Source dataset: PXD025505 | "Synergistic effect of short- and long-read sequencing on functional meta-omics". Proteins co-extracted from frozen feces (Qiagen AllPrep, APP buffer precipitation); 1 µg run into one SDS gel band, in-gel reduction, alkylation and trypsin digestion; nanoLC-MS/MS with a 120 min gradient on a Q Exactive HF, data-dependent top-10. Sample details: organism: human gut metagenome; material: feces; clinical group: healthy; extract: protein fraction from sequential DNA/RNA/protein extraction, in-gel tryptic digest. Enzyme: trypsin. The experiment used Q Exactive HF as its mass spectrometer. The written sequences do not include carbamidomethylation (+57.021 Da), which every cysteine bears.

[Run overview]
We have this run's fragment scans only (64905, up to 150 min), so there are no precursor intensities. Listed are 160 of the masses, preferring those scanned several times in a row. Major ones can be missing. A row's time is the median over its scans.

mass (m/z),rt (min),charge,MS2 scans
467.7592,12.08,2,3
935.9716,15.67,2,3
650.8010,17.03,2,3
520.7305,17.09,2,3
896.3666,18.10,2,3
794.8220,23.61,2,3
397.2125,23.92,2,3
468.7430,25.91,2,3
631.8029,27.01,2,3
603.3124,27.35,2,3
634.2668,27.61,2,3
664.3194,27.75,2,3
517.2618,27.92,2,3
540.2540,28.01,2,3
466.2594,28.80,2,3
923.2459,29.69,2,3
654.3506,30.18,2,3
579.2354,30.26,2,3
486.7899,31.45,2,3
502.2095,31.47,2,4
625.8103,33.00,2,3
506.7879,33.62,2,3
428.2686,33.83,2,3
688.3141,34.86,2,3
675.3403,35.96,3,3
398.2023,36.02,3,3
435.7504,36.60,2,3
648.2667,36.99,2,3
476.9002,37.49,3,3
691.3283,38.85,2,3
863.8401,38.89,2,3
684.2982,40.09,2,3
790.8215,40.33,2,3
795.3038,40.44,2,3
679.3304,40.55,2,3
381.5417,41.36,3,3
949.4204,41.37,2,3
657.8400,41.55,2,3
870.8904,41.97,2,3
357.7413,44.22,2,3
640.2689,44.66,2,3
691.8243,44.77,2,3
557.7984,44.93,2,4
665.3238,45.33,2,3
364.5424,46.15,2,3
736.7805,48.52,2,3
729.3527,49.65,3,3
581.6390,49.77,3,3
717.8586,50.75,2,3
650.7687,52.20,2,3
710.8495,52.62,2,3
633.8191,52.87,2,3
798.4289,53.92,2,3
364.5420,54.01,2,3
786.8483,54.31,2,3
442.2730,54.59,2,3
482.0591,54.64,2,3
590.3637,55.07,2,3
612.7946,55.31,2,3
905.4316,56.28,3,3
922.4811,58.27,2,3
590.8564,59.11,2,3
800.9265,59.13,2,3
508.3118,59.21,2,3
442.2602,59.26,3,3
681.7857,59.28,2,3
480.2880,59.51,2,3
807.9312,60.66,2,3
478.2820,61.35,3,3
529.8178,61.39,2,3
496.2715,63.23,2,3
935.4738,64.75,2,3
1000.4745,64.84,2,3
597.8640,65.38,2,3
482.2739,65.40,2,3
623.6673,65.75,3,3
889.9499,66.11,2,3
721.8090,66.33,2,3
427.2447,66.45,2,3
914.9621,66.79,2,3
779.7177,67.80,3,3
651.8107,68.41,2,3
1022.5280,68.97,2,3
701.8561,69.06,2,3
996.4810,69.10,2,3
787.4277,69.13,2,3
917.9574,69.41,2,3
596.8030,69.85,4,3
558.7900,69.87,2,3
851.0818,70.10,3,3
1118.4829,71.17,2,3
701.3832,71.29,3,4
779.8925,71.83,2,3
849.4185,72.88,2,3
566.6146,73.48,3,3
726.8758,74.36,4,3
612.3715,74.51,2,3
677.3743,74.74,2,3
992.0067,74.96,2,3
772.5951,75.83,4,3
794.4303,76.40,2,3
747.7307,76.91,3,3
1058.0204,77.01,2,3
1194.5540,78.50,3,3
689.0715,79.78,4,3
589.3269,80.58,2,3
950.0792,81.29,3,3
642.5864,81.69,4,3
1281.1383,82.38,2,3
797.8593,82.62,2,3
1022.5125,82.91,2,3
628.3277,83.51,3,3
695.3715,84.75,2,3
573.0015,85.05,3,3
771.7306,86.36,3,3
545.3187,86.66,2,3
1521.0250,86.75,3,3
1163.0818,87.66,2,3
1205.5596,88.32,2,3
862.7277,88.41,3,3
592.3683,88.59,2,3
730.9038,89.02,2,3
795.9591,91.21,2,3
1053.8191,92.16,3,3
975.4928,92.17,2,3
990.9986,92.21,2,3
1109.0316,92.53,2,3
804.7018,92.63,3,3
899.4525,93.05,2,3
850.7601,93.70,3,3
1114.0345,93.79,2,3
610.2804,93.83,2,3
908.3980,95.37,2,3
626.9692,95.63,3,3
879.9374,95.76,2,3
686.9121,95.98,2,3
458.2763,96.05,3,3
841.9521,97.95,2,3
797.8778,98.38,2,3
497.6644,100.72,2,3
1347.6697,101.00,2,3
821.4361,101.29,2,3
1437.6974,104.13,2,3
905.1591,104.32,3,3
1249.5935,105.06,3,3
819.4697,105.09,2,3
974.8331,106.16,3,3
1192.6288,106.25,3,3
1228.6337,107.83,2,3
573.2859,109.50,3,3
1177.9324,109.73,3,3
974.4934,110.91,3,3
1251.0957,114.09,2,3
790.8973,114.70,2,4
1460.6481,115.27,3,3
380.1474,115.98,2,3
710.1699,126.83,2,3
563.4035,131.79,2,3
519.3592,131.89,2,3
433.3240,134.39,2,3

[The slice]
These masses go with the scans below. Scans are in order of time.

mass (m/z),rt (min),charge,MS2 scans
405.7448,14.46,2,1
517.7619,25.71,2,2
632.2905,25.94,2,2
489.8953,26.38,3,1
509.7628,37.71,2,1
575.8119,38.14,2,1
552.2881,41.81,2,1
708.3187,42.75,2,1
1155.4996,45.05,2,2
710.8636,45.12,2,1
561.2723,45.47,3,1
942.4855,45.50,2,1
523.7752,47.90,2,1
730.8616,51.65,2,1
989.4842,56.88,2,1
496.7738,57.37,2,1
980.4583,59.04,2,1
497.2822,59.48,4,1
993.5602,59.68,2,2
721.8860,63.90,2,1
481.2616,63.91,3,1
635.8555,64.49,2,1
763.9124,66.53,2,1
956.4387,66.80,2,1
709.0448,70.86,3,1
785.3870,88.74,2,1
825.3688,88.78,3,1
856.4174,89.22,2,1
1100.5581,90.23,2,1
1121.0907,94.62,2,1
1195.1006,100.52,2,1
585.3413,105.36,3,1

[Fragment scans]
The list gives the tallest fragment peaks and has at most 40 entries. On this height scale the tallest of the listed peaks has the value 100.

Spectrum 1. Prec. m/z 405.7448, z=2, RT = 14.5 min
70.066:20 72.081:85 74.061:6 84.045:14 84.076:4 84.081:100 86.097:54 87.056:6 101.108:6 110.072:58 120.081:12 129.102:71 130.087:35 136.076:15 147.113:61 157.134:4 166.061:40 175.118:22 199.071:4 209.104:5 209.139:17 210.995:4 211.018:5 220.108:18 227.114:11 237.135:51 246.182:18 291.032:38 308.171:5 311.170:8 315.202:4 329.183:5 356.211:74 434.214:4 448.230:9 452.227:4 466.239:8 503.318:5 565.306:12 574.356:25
Interpretation: VHAGSIVK (95%)
Peak annotations:
- y1, 147.113
- y2, 246.182
- y5, 503.318
- y6, 574.356
- y7++, 356.211
- b2, 237.135
- b3, 308.171
- b5, 452.227
- b6, 565.306
- y1-H2O, 129.102
- y1-NH3, 130.087
- b5-H2O, 434.214
- a2, 209.139
- int. HA, 209.104
- int. AGSI, 329.183
- imm V, 72.081
- imm K-NH3, 84.081
- imm L/I, 86.097
- imm K, 101.108
- imm H, 110.072

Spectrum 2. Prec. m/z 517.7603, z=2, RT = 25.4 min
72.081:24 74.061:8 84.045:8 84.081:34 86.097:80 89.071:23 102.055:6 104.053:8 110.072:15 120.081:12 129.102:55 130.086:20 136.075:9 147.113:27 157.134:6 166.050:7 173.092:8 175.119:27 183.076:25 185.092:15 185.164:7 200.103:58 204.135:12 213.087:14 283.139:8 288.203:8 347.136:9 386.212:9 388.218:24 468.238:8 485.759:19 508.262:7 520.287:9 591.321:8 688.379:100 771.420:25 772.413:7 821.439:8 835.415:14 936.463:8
Interpretation: AQM[Oxidation]PATMIR (99%)
Peak annotations:
- y1, 175.119
- y2, 288.203
- y4, 520.287
- y5, 591.321
- y6, 688.379
- y7, 835.415
- b2, 200.103
- b3, 347.136
- y7-CH4SO, 771.420
- b2-NH3, 183.076
- b3-CH4SO, 283.139
- parent-CH4SO++, 485.759
- int. AT, 173.092
- imm T, 74.061
- imm Q-NH3, 84.045
- imm L/I, 86.097
- imm M, 104.053

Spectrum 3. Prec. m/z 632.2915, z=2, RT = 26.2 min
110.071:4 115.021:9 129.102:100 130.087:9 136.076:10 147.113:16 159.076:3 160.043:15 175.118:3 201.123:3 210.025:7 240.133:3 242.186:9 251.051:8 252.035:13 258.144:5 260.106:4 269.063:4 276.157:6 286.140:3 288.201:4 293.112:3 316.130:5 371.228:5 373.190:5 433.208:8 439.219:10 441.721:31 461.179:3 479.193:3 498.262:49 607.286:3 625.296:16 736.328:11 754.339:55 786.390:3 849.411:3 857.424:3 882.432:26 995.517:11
Interpretation: DAGYAHMGVGSAK (90%)
Peak annotations:
- y1, 147.113
- y8, 786.390
- y9, 857.424
- y1-H2O, 129.102
- y1-NH3, 130.087
- y2-NH3, 201.123
- a2, 159.076
- imm H, 110.071
- imm Y, 136.076

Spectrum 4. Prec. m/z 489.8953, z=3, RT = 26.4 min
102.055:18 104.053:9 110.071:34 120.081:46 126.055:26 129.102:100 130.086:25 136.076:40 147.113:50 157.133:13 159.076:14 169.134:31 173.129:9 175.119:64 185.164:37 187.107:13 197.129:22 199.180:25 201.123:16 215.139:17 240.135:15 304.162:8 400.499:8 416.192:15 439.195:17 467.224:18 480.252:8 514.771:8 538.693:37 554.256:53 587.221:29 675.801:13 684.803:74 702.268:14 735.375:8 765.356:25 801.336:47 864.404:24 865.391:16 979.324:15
Interpretation: VGEREDDLSYER (99%)
Peak annotations:
- y1, 175.119
- y2, 304.162
- y3, 467.224
- y4, 554.256
- y11++, 684.803
- b7, 801.336
- y11-H2O++, 675.801
- a2, 129.102
- int. LS-CO, 173.129
- int. LS, 201.123
- imm E, 102.055
- imm Y, 136.076

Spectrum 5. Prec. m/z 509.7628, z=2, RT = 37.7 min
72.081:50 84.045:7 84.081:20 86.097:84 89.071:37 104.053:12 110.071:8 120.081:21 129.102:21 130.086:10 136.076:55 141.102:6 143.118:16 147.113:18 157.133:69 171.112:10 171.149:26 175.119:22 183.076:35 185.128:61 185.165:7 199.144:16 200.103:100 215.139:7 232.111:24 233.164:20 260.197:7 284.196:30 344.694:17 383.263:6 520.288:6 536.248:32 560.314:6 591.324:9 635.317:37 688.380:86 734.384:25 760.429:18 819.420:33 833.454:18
Relative to scan 2, this peptide measures about 16.00 Da lighter. Shared peaks include scan 2's b2, y1, y4, y5 and y6. Shifted by that mass: scan 2's y7 to 819.420.
Interpretation: AQMPATMIR (99%)
Peak annotations:
- y1, 175.119
- y4, 520.288
- y5, 591.324
- y6, 688.380
- y6++, 344.694
- y7, 819.420
- b2, 200.103
- b2-NH3, 183.076
- imm Q-NH3, 84.045
- imm L/I, 86.097
- imm M, 104.053

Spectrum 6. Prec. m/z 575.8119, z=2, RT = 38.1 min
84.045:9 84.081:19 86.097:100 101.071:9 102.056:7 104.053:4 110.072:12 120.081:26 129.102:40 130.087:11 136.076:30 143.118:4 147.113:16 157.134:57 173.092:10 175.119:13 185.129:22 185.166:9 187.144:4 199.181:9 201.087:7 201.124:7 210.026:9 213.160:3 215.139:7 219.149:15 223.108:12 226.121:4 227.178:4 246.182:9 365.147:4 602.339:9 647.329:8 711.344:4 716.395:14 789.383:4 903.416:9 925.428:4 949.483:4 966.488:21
Interpretation: ALSYNVQEVK (99%)
Peak annotations:
- y1, 147.113
- y2, 246.182
- y6, 716.395
- y8, 966.488
- b2, 185.129
- y1-H2O, 129.102
- y1-NH3, 130.087
- a2, 157.134
- int. LS, 201.124
- int. SYN, 365.147
- imm E-H2O, 84.045
- imm K-NH3, 84.081
- imm L/I, 86.097
- imm Q, 101.071
- imm E, 102.056
- imm Y, 136.076

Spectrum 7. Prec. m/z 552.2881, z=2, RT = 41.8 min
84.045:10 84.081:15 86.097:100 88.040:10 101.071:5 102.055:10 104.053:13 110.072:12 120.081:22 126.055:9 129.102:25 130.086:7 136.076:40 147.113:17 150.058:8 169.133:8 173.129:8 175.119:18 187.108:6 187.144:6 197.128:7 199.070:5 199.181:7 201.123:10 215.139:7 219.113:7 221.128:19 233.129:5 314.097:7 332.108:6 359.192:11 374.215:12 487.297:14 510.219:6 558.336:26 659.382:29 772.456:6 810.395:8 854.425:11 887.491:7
Interpretation: ESDLTALAQR (99%)
Peak annotations:
- y1, 175.119
- y3, 374.215
- y4, 487.297
- y5, 558.336
- y6, 659.382
- y7, 772.456
- y8, 887.491
- b3, 332.108
- b2-H2O, 199.070
- b3-H2O, 314.097
- a1, 102.055
- int. LT-CO, 187.144
- int. LT-H2O, 197.128
- int. LT, 215.139
- imm E-H2O, 84.045
- imm L/I, 86.097
- imm D, 88.040
- imm Q, 101.071

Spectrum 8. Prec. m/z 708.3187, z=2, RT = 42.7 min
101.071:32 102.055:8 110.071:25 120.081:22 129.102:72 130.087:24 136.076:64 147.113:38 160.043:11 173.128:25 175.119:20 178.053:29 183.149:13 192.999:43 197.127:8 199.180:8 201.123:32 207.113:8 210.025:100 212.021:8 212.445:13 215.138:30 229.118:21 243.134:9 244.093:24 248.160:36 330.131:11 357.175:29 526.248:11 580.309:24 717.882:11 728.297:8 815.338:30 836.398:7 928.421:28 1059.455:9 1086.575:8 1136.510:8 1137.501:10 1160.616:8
Interpretation: IDQMLSSDYDTK (99%)
Peak annotations:
- y1, 147.113
- y2, 248.160
- y4, 526.248
- y6, 728.297
- y7, 815.338
- y8, 928.421
- y9, 1059.455
- b2, 229.118
- b3, 357.175
- y1-H2O, 129.102
- y1-NH3, 130.087
- a2, 201.123
- imm Q, 101.071
- imm Y, 136.076

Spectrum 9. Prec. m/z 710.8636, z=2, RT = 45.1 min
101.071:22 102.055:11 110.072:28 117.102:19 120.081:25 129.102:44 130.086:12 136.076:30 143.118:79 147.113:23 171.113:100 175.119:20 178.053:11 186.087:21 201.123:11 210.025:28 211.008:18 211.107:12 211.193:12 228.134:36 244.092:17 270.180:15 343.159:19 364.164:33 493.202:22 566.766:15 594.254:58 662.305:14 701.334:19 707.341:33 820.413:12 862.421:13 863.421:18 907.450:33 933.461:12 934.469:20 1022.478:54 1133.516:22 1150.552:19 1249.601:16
Interpretation: AVVQDSLITEGCK isolated at M+1 (99%)
Peak annotations:
- y1, 147.113
- y3, 364.164
- y4, 493.202
- y5, 594.254
- y6, 707.341
- y7, 820.413
- y8, 907.450
- y9, 1022.478
- y10, 1150.552
- y11, 1249.601
- b2, 171.113
- b3, 270.180
- y1-H2O, 129.102
- y1-NH3, 130.086
- y10-NH3, 1133.516
- y10-H2O++, 566.766
- a2, 143.118
- int. SL, 201.123
- int. VQ, 228.134
- int. QD, 244.092
- int. VQD, 343.159
- imm Q, 101.071
- imm E, 102.055

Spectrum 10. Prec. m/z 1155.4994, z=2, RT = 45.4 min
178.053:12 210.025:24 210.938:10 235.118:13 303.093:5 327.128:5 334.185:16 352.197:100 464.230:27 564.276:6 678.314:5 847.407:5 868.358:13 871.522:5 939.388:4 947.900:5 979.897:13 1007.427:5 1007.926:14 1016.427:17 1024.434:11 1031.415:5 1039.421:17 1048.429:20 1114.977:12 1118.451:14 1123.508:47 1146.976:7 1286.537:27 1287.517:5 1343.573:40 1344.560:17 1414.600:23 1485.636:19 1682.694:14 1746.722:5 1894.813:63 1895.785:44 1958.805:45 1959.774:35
Interpretation: TLHPDNM[Oxidation]AAGPASYGMTDTMGR (99%)
Peak annotations:
- y4, 464.230
- y8, 868.358
- y9, 1031.415
- y10, 1118.451
- y12, 1286.537
- y13, 1343.573
- y14, 1414.600
- y15, 1485.636
- y17, 1746.722
- y19, 1958.805
- y19++, 979.897
- y20++, 1048.429
- b3, 352.197
- b5, 564.276
- b6, 678.314
- b10, 1024.434
- y19-CH4SO++, 947.900
- y20-CH4SO++, 1016.427
- y20-H2O++, 1039.421
- b3-H2O, 334.185
- b10-NH3, 1007.427
- parent-NH3++, 1146.976
- int. HP, 235.118
- int. PDN, 327.128

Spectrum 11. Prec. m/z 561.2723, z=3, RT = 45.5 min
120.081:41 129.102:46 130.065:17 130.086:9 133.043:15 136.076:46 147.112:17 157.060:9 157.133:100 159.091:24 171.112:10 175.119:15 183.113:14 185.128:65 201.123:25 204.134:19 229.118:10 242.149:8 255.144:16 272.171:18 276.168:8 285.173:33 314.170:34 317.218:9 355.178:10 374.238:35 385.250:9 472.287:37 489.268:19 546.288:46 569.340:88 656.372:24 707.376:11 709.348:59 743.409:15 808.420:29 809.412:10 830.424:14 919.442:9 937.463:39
Interpretation: FKEWTCSSSPSLPR (99%)
Peak annotations:
- y1, 175.119
- y2, 272.171
- y3, 385.250
- y4, 472.287
- y5, 569.340
- y5++, 285.173
- y6, 656.372
- y7, 743.409
- y8, 830.424
- b2, 276.168
- y2-NH3, 255.144
- imm F, 120.081
- imm C(cam), 133.043
- imm W, 159.091

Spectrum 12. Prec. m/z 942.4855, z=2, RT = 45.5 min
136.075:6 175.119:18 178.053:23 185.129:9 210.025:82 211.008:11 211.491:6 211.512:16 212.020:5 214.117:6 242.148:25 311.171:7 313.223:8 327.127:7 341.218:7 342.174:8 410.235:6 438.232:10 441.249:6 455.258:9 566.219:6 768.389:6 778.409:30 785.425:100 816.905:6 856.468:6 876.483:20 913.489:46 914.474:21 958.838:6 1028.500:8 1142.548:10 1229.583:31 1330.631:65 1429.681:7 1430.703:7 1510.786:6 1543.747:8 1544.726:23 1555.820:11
Interpretation: IAGVNVTSNDGAPGSGAQIR (99%)
Peak annotations:
- y1, 175.119
- y8, 785.425
- y10, 913.489
- y12, 1142.548
- y13, 1229.583
- y14, 1330.631
- y15, 1429.681
- y16, 1543.747
- b2, 185.129
- b3, 242.148
- b4, 341.218
- b5, 455.258
- b11, 1028.500
- y8-NH3, 768.389
- b5-NH3, 438.232
- a4, 313.223
- int. VN, 214.117
- int. AGVN, 342.174

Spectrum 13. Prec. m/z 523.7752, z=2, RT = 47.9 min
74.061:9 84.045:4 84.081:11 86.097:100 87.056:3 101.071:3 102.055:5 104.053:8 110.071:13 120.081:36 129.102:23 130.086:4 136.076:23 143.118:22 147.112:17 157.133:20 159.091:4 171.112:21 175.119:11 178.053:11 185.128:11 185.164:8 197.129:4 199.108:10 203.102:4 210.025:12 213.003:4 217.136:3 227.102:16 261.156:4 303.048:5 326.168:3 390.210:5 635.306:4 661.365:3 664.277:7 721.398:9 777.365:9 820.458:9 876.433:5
Interpretation: VAVLNCWGK (99%)
Peak annotations:
- y1, 147.112
- y3, 390.210
- y5, 664.277
- y6, 777.365
- y7, 876.433
- b2, 171.112
- y1-H2O, 129.102
- y1-NH3, 130.086
- a2, 143.118
- imm K-NH3, 84.081
- imm L/I, 86.097
- imm N, 87.056
- imm W, 159.091

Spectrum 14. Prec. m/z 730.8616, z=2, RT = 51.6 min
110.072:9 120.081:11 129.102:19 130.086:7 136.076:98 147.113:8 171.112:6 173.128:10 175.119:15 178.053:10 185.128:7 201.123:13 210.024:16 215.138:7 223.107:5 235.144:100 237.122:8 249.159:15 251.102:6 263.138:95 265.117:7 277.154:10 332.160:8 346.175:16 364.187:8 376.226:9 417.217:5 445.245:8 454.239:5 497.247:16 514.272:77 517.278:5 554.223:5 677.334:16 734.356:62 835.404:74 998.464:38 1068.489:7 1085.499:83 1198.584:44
Interpretation: VYLSYTGYPGGQR (99%)
Peak annotations:
- y1, 175.119
- y4, 417.217
- y5, 514.272
- y6, 677.334
- y7, 734.356
- y8, 835.404
- y9, 998.464
- y10, 1085.499
- y11, 1198.584
- b2, 263.138
- b3, 376.226
- y5-NH3, 497.247
- b4-H2O, 445.245
- a2, 235.144
- int. LS-CO, 173.128
- int. LS, 201.123
- int. SY-CO, 223.107
- int. YT-CO, 237.122
- int. YL-CO, 249.159
- int. SY, 251.102
- int. YT, 265.117
- int. YL, 277.154
- int. YLS-H2O, 346.175
- int. YLS, 364.187
- imm Y, 136.076

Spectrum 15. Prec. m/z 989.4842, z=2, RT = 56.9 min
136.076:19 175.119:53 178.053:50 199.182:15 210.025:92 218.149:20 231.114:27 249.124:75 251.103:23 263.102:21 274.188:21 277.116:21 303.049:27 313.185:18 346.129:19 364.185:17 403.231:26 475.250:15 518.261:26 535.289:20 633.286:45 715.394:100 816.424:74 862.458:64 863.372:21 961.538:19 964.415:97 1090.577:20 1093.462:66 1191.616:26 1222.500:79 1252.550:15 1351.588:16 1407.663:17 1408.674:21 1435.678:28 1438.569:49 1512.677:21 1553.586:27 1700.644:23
Interpretation: LAQETDETEVFPAETVAK (90%)
Peak annotations:
- y2, 218.149
- y7, 715.394
- y8, 862.458
- y9, 961.538
- y10, 1090.577
- y11, 1191.616
- y13, 1435.678
- b3, 313.185

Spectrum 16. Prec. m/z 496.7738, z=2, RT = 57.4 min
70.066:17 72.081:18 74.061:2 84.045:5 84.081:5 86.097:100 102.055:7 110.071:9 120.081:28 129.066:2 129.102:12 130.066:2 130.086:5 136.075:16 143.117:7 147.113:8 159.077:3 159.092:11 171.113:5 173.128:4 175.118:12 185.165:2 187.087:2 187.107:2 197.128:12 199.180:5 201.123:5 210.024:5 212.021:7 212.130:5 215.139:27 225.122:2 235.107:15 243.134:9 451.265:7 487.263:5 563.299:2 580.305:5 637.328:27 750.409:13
Interpretation: ELLGEYIR (90%)
Peak annotations:
- y1, 175.118
- y3, 451.265
- y4, 580.305
- y5, 637.328
- y6, 750.409
- b2, 243.134
- b2-H2O, 225.122
- a1, 102.055
- a2, 215.139
- int. LG-CO, 143.117
- int. LG, 171.113
- imm E-H2O, 84.045
- imm L/I, 86.097
- imm Y, 136.075

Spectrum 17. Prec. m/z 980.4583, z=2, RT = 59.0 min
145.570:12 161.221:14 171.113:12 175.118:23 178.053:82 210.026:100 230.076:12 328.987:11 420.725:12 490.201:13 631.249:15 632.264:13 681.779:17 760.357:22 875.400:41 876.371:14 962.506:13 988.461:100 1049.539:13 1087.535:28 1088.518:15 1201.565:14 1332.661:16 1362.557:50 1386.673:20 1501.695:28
Interpretation: NDQTN[Deamidated]GELVLDNNDLER (50%); NDQTNGELVLDNNDLER isolated at M+1 (40%)
A deamidated peptide is hard to tell from a heavier isotope of the unmodified one.
Peak annotations, taking the likeliest candidate:
- y1, 175.118
- y6, 760.357
- y7, 875.400
- y8, 988.461
- y9, 1087.535
- y12, 1386.673
- y13, 1501.695
- b2, 230.076

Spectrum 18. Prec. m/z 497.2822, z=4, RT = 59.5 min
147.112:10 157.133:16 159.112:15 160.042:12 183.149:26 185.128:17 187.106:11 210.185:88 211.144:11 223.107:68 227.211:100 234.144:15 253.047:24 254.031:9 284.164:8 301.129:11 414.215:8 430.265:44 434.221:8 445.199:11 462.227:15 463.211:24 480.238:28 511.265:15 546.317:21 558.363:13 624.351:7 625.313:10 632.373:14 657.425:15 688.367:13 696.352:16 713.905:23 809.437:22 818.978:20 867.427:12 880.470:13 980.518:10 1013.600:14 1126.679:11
Interpretation: VSYPIYHIENIVKPVSK (99%)
Peak annotations:
- y1, 147.112
- y2, 234.144
- y4, 430.265
- y5, 558.363
- y6, 657.425
- y9, 1013.600
- y10, 1126.679
- y11++, 632.373
- y12++, 713.905
- y14++, 818.978
- y14+++, 546.317
- b2, 187.106
- a2, 159.112
- int. IYH, 414.215
- int. PIYH, 511.265
- int. PIYHI, 624.351

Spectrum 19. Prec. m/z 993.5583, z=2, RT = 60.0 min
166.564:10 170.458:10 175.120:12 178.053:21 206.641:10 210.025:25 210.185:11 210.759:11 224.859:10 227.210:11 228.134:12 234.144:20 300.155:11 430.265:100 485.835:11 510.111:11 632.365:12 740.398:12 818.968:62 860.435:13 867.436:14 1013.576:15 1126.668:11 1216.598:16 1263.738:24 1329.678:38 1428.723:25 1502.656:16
Same neutral mass as scan 18, in a different charge state and at about the same time. Shared peaks include scan 18's y2, y4, y10, y11++ and y14++.
Interpretation: VSYPIYHIENIVKPVSK (90%)
Peak annotations:
- y2, 234.144
- y4, 430.265
- y10, 1126.668
- y11, 1263.738
- y11++, 632.365
- y14++, 818.968
- b7, 860.435
- b10, 1216.598
- b11, 1329.678
- int. NI, 228.134

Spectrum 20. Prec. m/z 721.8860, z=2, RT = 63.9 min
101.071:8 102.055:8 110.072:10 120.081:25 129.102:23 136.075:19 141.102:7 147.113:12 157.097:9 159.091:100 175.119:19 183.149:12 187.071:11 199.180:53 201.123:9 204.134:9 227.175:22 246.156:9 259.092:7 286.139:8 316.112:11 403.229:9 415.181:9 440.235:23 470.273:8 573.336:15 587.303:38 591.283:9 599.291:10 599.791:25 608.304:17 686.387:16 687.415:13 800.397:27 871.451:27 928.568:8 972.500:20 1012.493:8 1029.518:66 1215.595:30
Interpretation: LLWGTANVFGHAR isolated at M+1 (99%)
Peak annotations:
- y1, 175.119
- y2, 246.156
- y4, 440.235
- y5, 587.303
- y8, 871.451
- y9, 972.500
- y10, 1029.518
- y11, 1215.595
- y11++, 608.304
- b2, 227.175
- b4, 470.273
- y10-NH3, 1012.493
- y11-H2O++, 599.291
- y11-NH3++, 599.791
- a2, 199.180
- imm H, 110.072
- imm F, 120.081
- imm W, 159.091

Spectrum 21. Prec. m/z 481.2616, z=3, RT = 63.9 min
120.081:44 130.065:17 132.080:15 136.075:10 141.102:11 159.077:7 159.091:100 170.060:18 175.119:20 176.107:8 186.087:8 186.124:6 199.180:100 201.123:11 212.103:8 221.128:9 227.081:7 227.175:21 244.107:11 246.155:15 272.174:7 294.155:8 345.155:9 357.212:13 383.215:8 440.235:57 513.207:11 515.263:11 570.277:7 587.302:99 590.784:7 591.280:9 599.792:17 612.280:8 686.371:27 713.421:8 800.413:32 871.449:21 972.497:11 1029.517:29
Interpretation: LLWGTANVFGHAR (99%)
Peak annotations:
- y1, 175.119
- y2, 246.155
- y3, 383.215
- y4, 440.235
- y5, 587.302
- y5++, 294.155
- y6, 686.371
- y7, 800.413
- y8, 871.449
- y9, 972.497
- y10, 1029.517
- y10++, 515.263
- b2, 227.175
- y5-NH3, 570.277
- y11-NH3++, 599.792
- a2, 199.180
- int. GT, 159.077
- int. AN, 186.087
- int. WG, 244.107
- int. WGT, 345.155
- imm F, 120.081
- imm W, 159.091

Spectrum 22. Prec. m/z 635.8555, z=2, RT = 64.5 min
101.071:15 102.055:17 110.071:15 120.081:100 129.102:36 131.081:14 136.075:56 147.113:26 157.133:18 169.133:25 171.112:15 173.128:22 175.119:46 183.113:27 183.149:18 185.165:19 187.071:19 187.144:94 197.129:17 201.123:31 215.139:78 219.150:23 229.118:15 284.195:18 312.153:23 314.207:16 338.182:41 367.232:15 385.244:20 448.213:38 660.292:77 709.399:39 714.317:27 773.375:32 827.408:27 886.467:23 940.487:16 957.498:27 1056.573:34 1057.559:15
Interpretation: no peptide assigned

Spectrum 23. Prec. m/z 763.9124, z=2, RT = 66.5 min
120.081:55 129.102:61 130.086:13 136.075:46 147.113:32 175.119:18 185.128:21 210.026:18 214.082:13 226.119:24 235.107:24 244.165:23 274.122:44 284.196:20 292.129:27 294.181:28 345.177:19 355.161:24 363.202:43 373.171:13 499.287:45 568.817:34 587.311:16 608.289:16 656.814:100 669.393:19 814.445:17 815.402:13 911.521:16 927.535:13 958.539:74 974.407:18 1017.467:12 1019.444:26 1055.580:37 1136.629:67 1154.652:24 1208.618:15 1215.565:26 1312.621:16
Interpretation: FSGVPQELGLPSAPK (99%)
Peak annotations:
- y1, 147.113
- y2, 244.165
- y5, 499.287
- y7, 669.393
- y9, 911.521
- y11, 1136.629
- y11++, 568.817
- b2, 235.107
- b3, 292.129
- y1-H2O, 129.102
- y1-NH3, 130.086
- b3-H2O, 274.122
- int. LGL, 284.196
- int. PQE, 355.161
- imm F, 120.081

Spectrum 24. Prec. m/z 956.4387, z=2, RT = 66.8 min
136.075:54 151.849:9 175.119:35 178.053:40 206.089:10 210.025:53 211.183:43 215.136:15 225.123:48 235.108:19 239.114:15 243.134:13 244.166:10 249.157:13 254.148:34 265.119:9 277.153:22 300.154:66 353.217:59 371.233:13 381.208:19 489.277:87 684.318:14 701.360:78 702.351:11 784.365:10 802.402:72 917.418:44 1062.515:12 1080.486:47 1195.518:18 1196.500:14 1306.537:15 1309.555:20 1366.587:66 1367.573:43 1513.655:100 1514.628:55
Interpretation: ELGVFGNDYDTPDGTGVR (99%)
Peak annotations:
- y1, 175.119
- y5, 489.277
- y7, 701.360
- y8, 802.402
- y9, 917.418
- y10, 1080.486
- y11, 1195.518
- y12, 1309.555
- y13, 1366.587
- y14, 1513.655
- b2, 243.134
- b3, 300.154
- y7-NH3, 684.318
- b2-H2O, 225.123
- b4-H2O, 381.208
- a2, 215.136
- imm Y, 136.075

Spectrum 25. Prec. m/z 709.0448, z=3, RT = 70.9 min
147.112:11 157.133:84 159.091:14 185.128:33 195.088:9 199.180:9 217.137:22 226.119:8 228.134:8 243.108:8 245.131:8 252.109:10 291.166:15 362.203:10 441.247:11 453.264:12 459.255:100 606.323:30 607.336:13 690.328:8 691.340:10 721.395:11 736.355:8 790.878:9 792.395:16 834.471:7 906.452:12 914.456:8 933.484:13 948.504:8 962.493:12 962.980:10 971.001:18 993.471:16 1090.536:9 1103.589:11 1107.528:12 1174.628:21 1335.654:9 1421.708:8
Interpretation: AILDKLHNLNSNWFPAGSK (99%)
Peak annotations:
- y1, 147.112
- y3, 291.166
- y4, 362.203
- y5, 459.255
- y6, 606.323
- y7, 792.395
- y8, 906.452
- y9, 993.471
- y10, 1107.528
- y13++, 736.355
- y16++, 914.456
- y17++, 971.001
- b2, 185.128
- b8++, 453.264
- y5-H2O, 441.247
- y17-NH3++, 962.493
- a2, 157.133
- int. PAG, 226.119
- int. NL, 228.134
- int. HN, 252.109
- imm W, 159.091

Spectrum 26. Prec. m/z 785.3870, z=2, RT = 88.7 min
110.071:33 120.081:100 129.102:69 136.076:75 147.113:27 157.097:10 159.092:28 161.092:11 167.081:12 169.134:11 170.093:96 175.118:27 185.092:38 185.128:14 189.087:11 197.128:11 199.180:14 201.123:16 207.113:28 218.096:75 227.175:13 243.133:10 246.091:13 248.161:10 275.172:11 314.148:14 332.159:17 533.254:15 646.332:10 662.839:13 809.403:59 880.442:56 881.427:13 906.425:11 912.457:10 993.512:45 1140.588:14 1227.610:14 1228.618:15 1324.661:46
Interpretation: NMPSFLAYIEEQK (99%)
Peak annotations:
- y1, 147.113
- y2, 275.172
- y4, 533.254
- y5, 646.332
- y6, 809.403
- y7, 880.442
- y8, 993.512
- y9, 1140.588
- y10, 1227.610
- y11, 1324.661
- y11++, 662.839
- b2, 246.091
- y1-H2O, 129.102
- b8-H2O, 906.425
- a2, 218.096
- int. PS-CO, 157.097
- int. PS-H2O, 167.081
- int. PS, 185.092
- int. LA, 185.128
- int. IE, 243.133
- int. PSF-H2O, 314.148
- int. PSF, 332.159
- imm F, 120.081
- imm Y, 136.076
- y10 13C, 1228.618

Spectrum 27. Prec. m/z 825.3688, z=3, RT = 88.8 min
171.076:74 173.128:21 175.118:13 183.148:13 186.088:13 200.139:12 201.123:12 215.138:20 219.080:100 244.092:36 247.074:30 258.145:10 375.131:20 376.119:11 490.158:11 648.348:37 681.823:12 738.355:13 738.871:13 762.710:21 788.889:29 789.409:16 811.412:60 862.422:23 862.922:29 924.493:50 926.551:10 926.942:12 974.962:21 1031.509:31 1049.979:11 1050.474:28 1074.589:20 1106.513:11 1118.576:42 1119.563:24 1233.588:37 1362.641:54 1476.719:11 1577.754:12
Interpretation: no peptide assigned

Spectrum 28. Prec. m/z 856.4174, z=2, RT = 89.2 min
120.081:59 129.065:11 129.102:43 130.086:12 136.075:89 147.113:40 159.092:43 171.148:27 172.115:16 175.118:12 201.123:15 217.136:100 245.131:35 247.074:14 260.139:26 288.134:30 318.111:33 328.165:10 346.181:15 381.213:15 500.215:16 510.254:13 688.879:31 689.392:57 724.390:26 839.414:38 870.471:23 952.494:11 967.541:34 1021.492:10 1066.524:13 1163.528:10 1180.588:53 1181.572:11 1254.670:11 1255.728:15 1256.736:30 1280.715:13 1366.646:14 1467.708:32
Interpretation: MITWNNLDTLESFK (90%)
Peak annotations:
- y1, 147.113
- y3, 381.213
- y4, 510.254
- y6, 724.390
- y7, 839.414
- y8, 952.494
- y10, 1180.588
- y11, 1366.646
- y12, 1467.708
- b2, 245.131
- b3, 346.181
- y1-H2O, 129.102
- y1-NH3, 130.086
- b3-H2O, 328.165
- a2, 217.136
- int. TW-CO, 260.139
- int. TW, 288.134
- imm F, 120.081
- imm W, 159.092

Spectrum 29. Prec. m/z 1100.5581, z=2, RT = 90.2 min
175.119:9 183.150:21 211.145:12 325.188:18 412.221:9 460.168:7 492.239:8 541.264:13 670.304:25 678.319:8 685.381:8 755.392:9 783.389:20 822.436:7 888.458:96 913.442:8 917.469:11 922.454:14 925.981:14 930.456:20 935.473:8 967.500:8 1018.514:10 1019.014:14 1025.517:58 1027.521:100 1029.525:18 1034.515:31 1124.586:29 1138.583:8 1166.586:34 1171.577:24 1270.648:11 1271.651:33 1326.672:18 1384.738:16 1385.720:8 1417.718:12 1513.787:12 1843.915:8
Interpretation: IAVFGGGTGNPFFSTDTATALR (60%)
Peak annotations:
- y1, 175.119
- y9, 935.473
- y12, 1326.672
- y9-H2O, 917.469

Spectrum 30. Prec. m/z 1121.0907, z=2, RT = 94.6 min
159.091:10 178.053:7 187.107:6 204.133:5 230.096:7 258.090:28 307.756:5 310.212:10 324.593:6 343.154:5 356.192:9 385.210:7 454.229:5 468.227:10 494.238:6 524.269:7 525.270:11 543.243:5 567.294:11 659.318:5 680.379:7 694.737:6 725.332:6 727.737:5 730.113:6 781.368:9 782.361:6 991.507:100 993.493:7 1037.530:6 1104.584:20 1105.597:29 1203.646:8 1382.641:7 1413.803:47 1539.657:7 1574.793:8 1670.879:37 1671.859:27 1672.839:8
Interpretation: unknown

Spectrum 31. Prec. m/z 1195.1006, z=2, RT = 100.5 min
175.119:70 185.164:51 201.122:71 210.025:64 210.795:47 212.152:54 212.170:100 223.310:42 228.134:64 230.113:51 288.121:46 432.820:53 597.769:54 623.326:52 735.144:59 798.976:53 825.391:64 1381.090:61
Interpretation: unidentified

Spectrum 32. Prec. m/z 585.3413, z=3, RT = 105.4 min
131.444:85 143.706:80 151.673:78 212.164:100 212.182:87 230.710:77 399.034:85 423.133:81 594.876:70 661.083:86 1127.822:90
Interpretation: unidentified

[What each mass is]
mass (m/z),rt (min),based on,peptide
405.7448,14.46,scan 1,VHAGSIVK
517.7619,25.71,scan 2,AQM[Oxidation]PATMIR
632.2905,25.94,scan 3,DAGYAHMGVGSAK
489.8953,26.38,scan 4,VGEREDDLSYER
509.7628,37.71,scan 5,AQMPATMIR
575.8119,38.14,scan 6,ALSYNVQEVK
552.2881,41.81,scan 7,ESDLTALAQR
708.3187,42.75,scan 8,IDQMLSSDYDTK
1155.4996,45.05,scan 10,TLHPDNM[Oxidation]AAGPASYGMTDTMGR
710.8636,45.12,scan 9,AVVQDSLITEGCK isolated at M+1
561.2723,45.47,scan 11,FKEWTCSSSPSLPR
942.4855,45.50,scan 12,IAGVNVTSNDGAPGSGAQIR
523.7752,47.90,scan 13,VAVLNCWGK
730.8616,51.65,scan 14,VYLSYTGYPGGQR
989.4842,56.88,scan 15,LAQETDETEVFPAETVAK
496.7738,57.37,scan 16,ELLGEYIR
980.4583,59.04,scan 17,NDQTN[Deamidated]GELVLDNNDLER (uncertain)
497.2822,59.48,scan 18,VSYPIYHIENIVKPVSK
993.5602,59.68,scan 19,VSYPIYHIENIVKPVSK
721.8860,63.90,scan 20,LLWGTANVFGHAR isolated at M+1
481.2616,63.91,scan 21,LLWGTANVFGHAR
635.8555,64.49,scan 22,unknown
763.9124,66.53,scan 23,FSGVPQELGLPSAPK
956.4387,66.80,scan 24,ELGVFGNDYDTPDGTGVR
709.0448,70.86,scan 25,AILDKLHNLNSNWFPAGSK
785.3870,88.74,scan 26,NMPSFLAYIEEQK
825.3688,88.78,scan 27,unknown
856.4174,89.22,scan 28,MITWNNLDTLESFK
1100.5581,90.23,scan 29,IAVFGGGTGNPFFSTDTATALR (uncertain)
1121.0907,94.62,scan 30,unknown
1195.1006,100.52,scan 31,unknown
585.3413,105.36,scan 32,unknown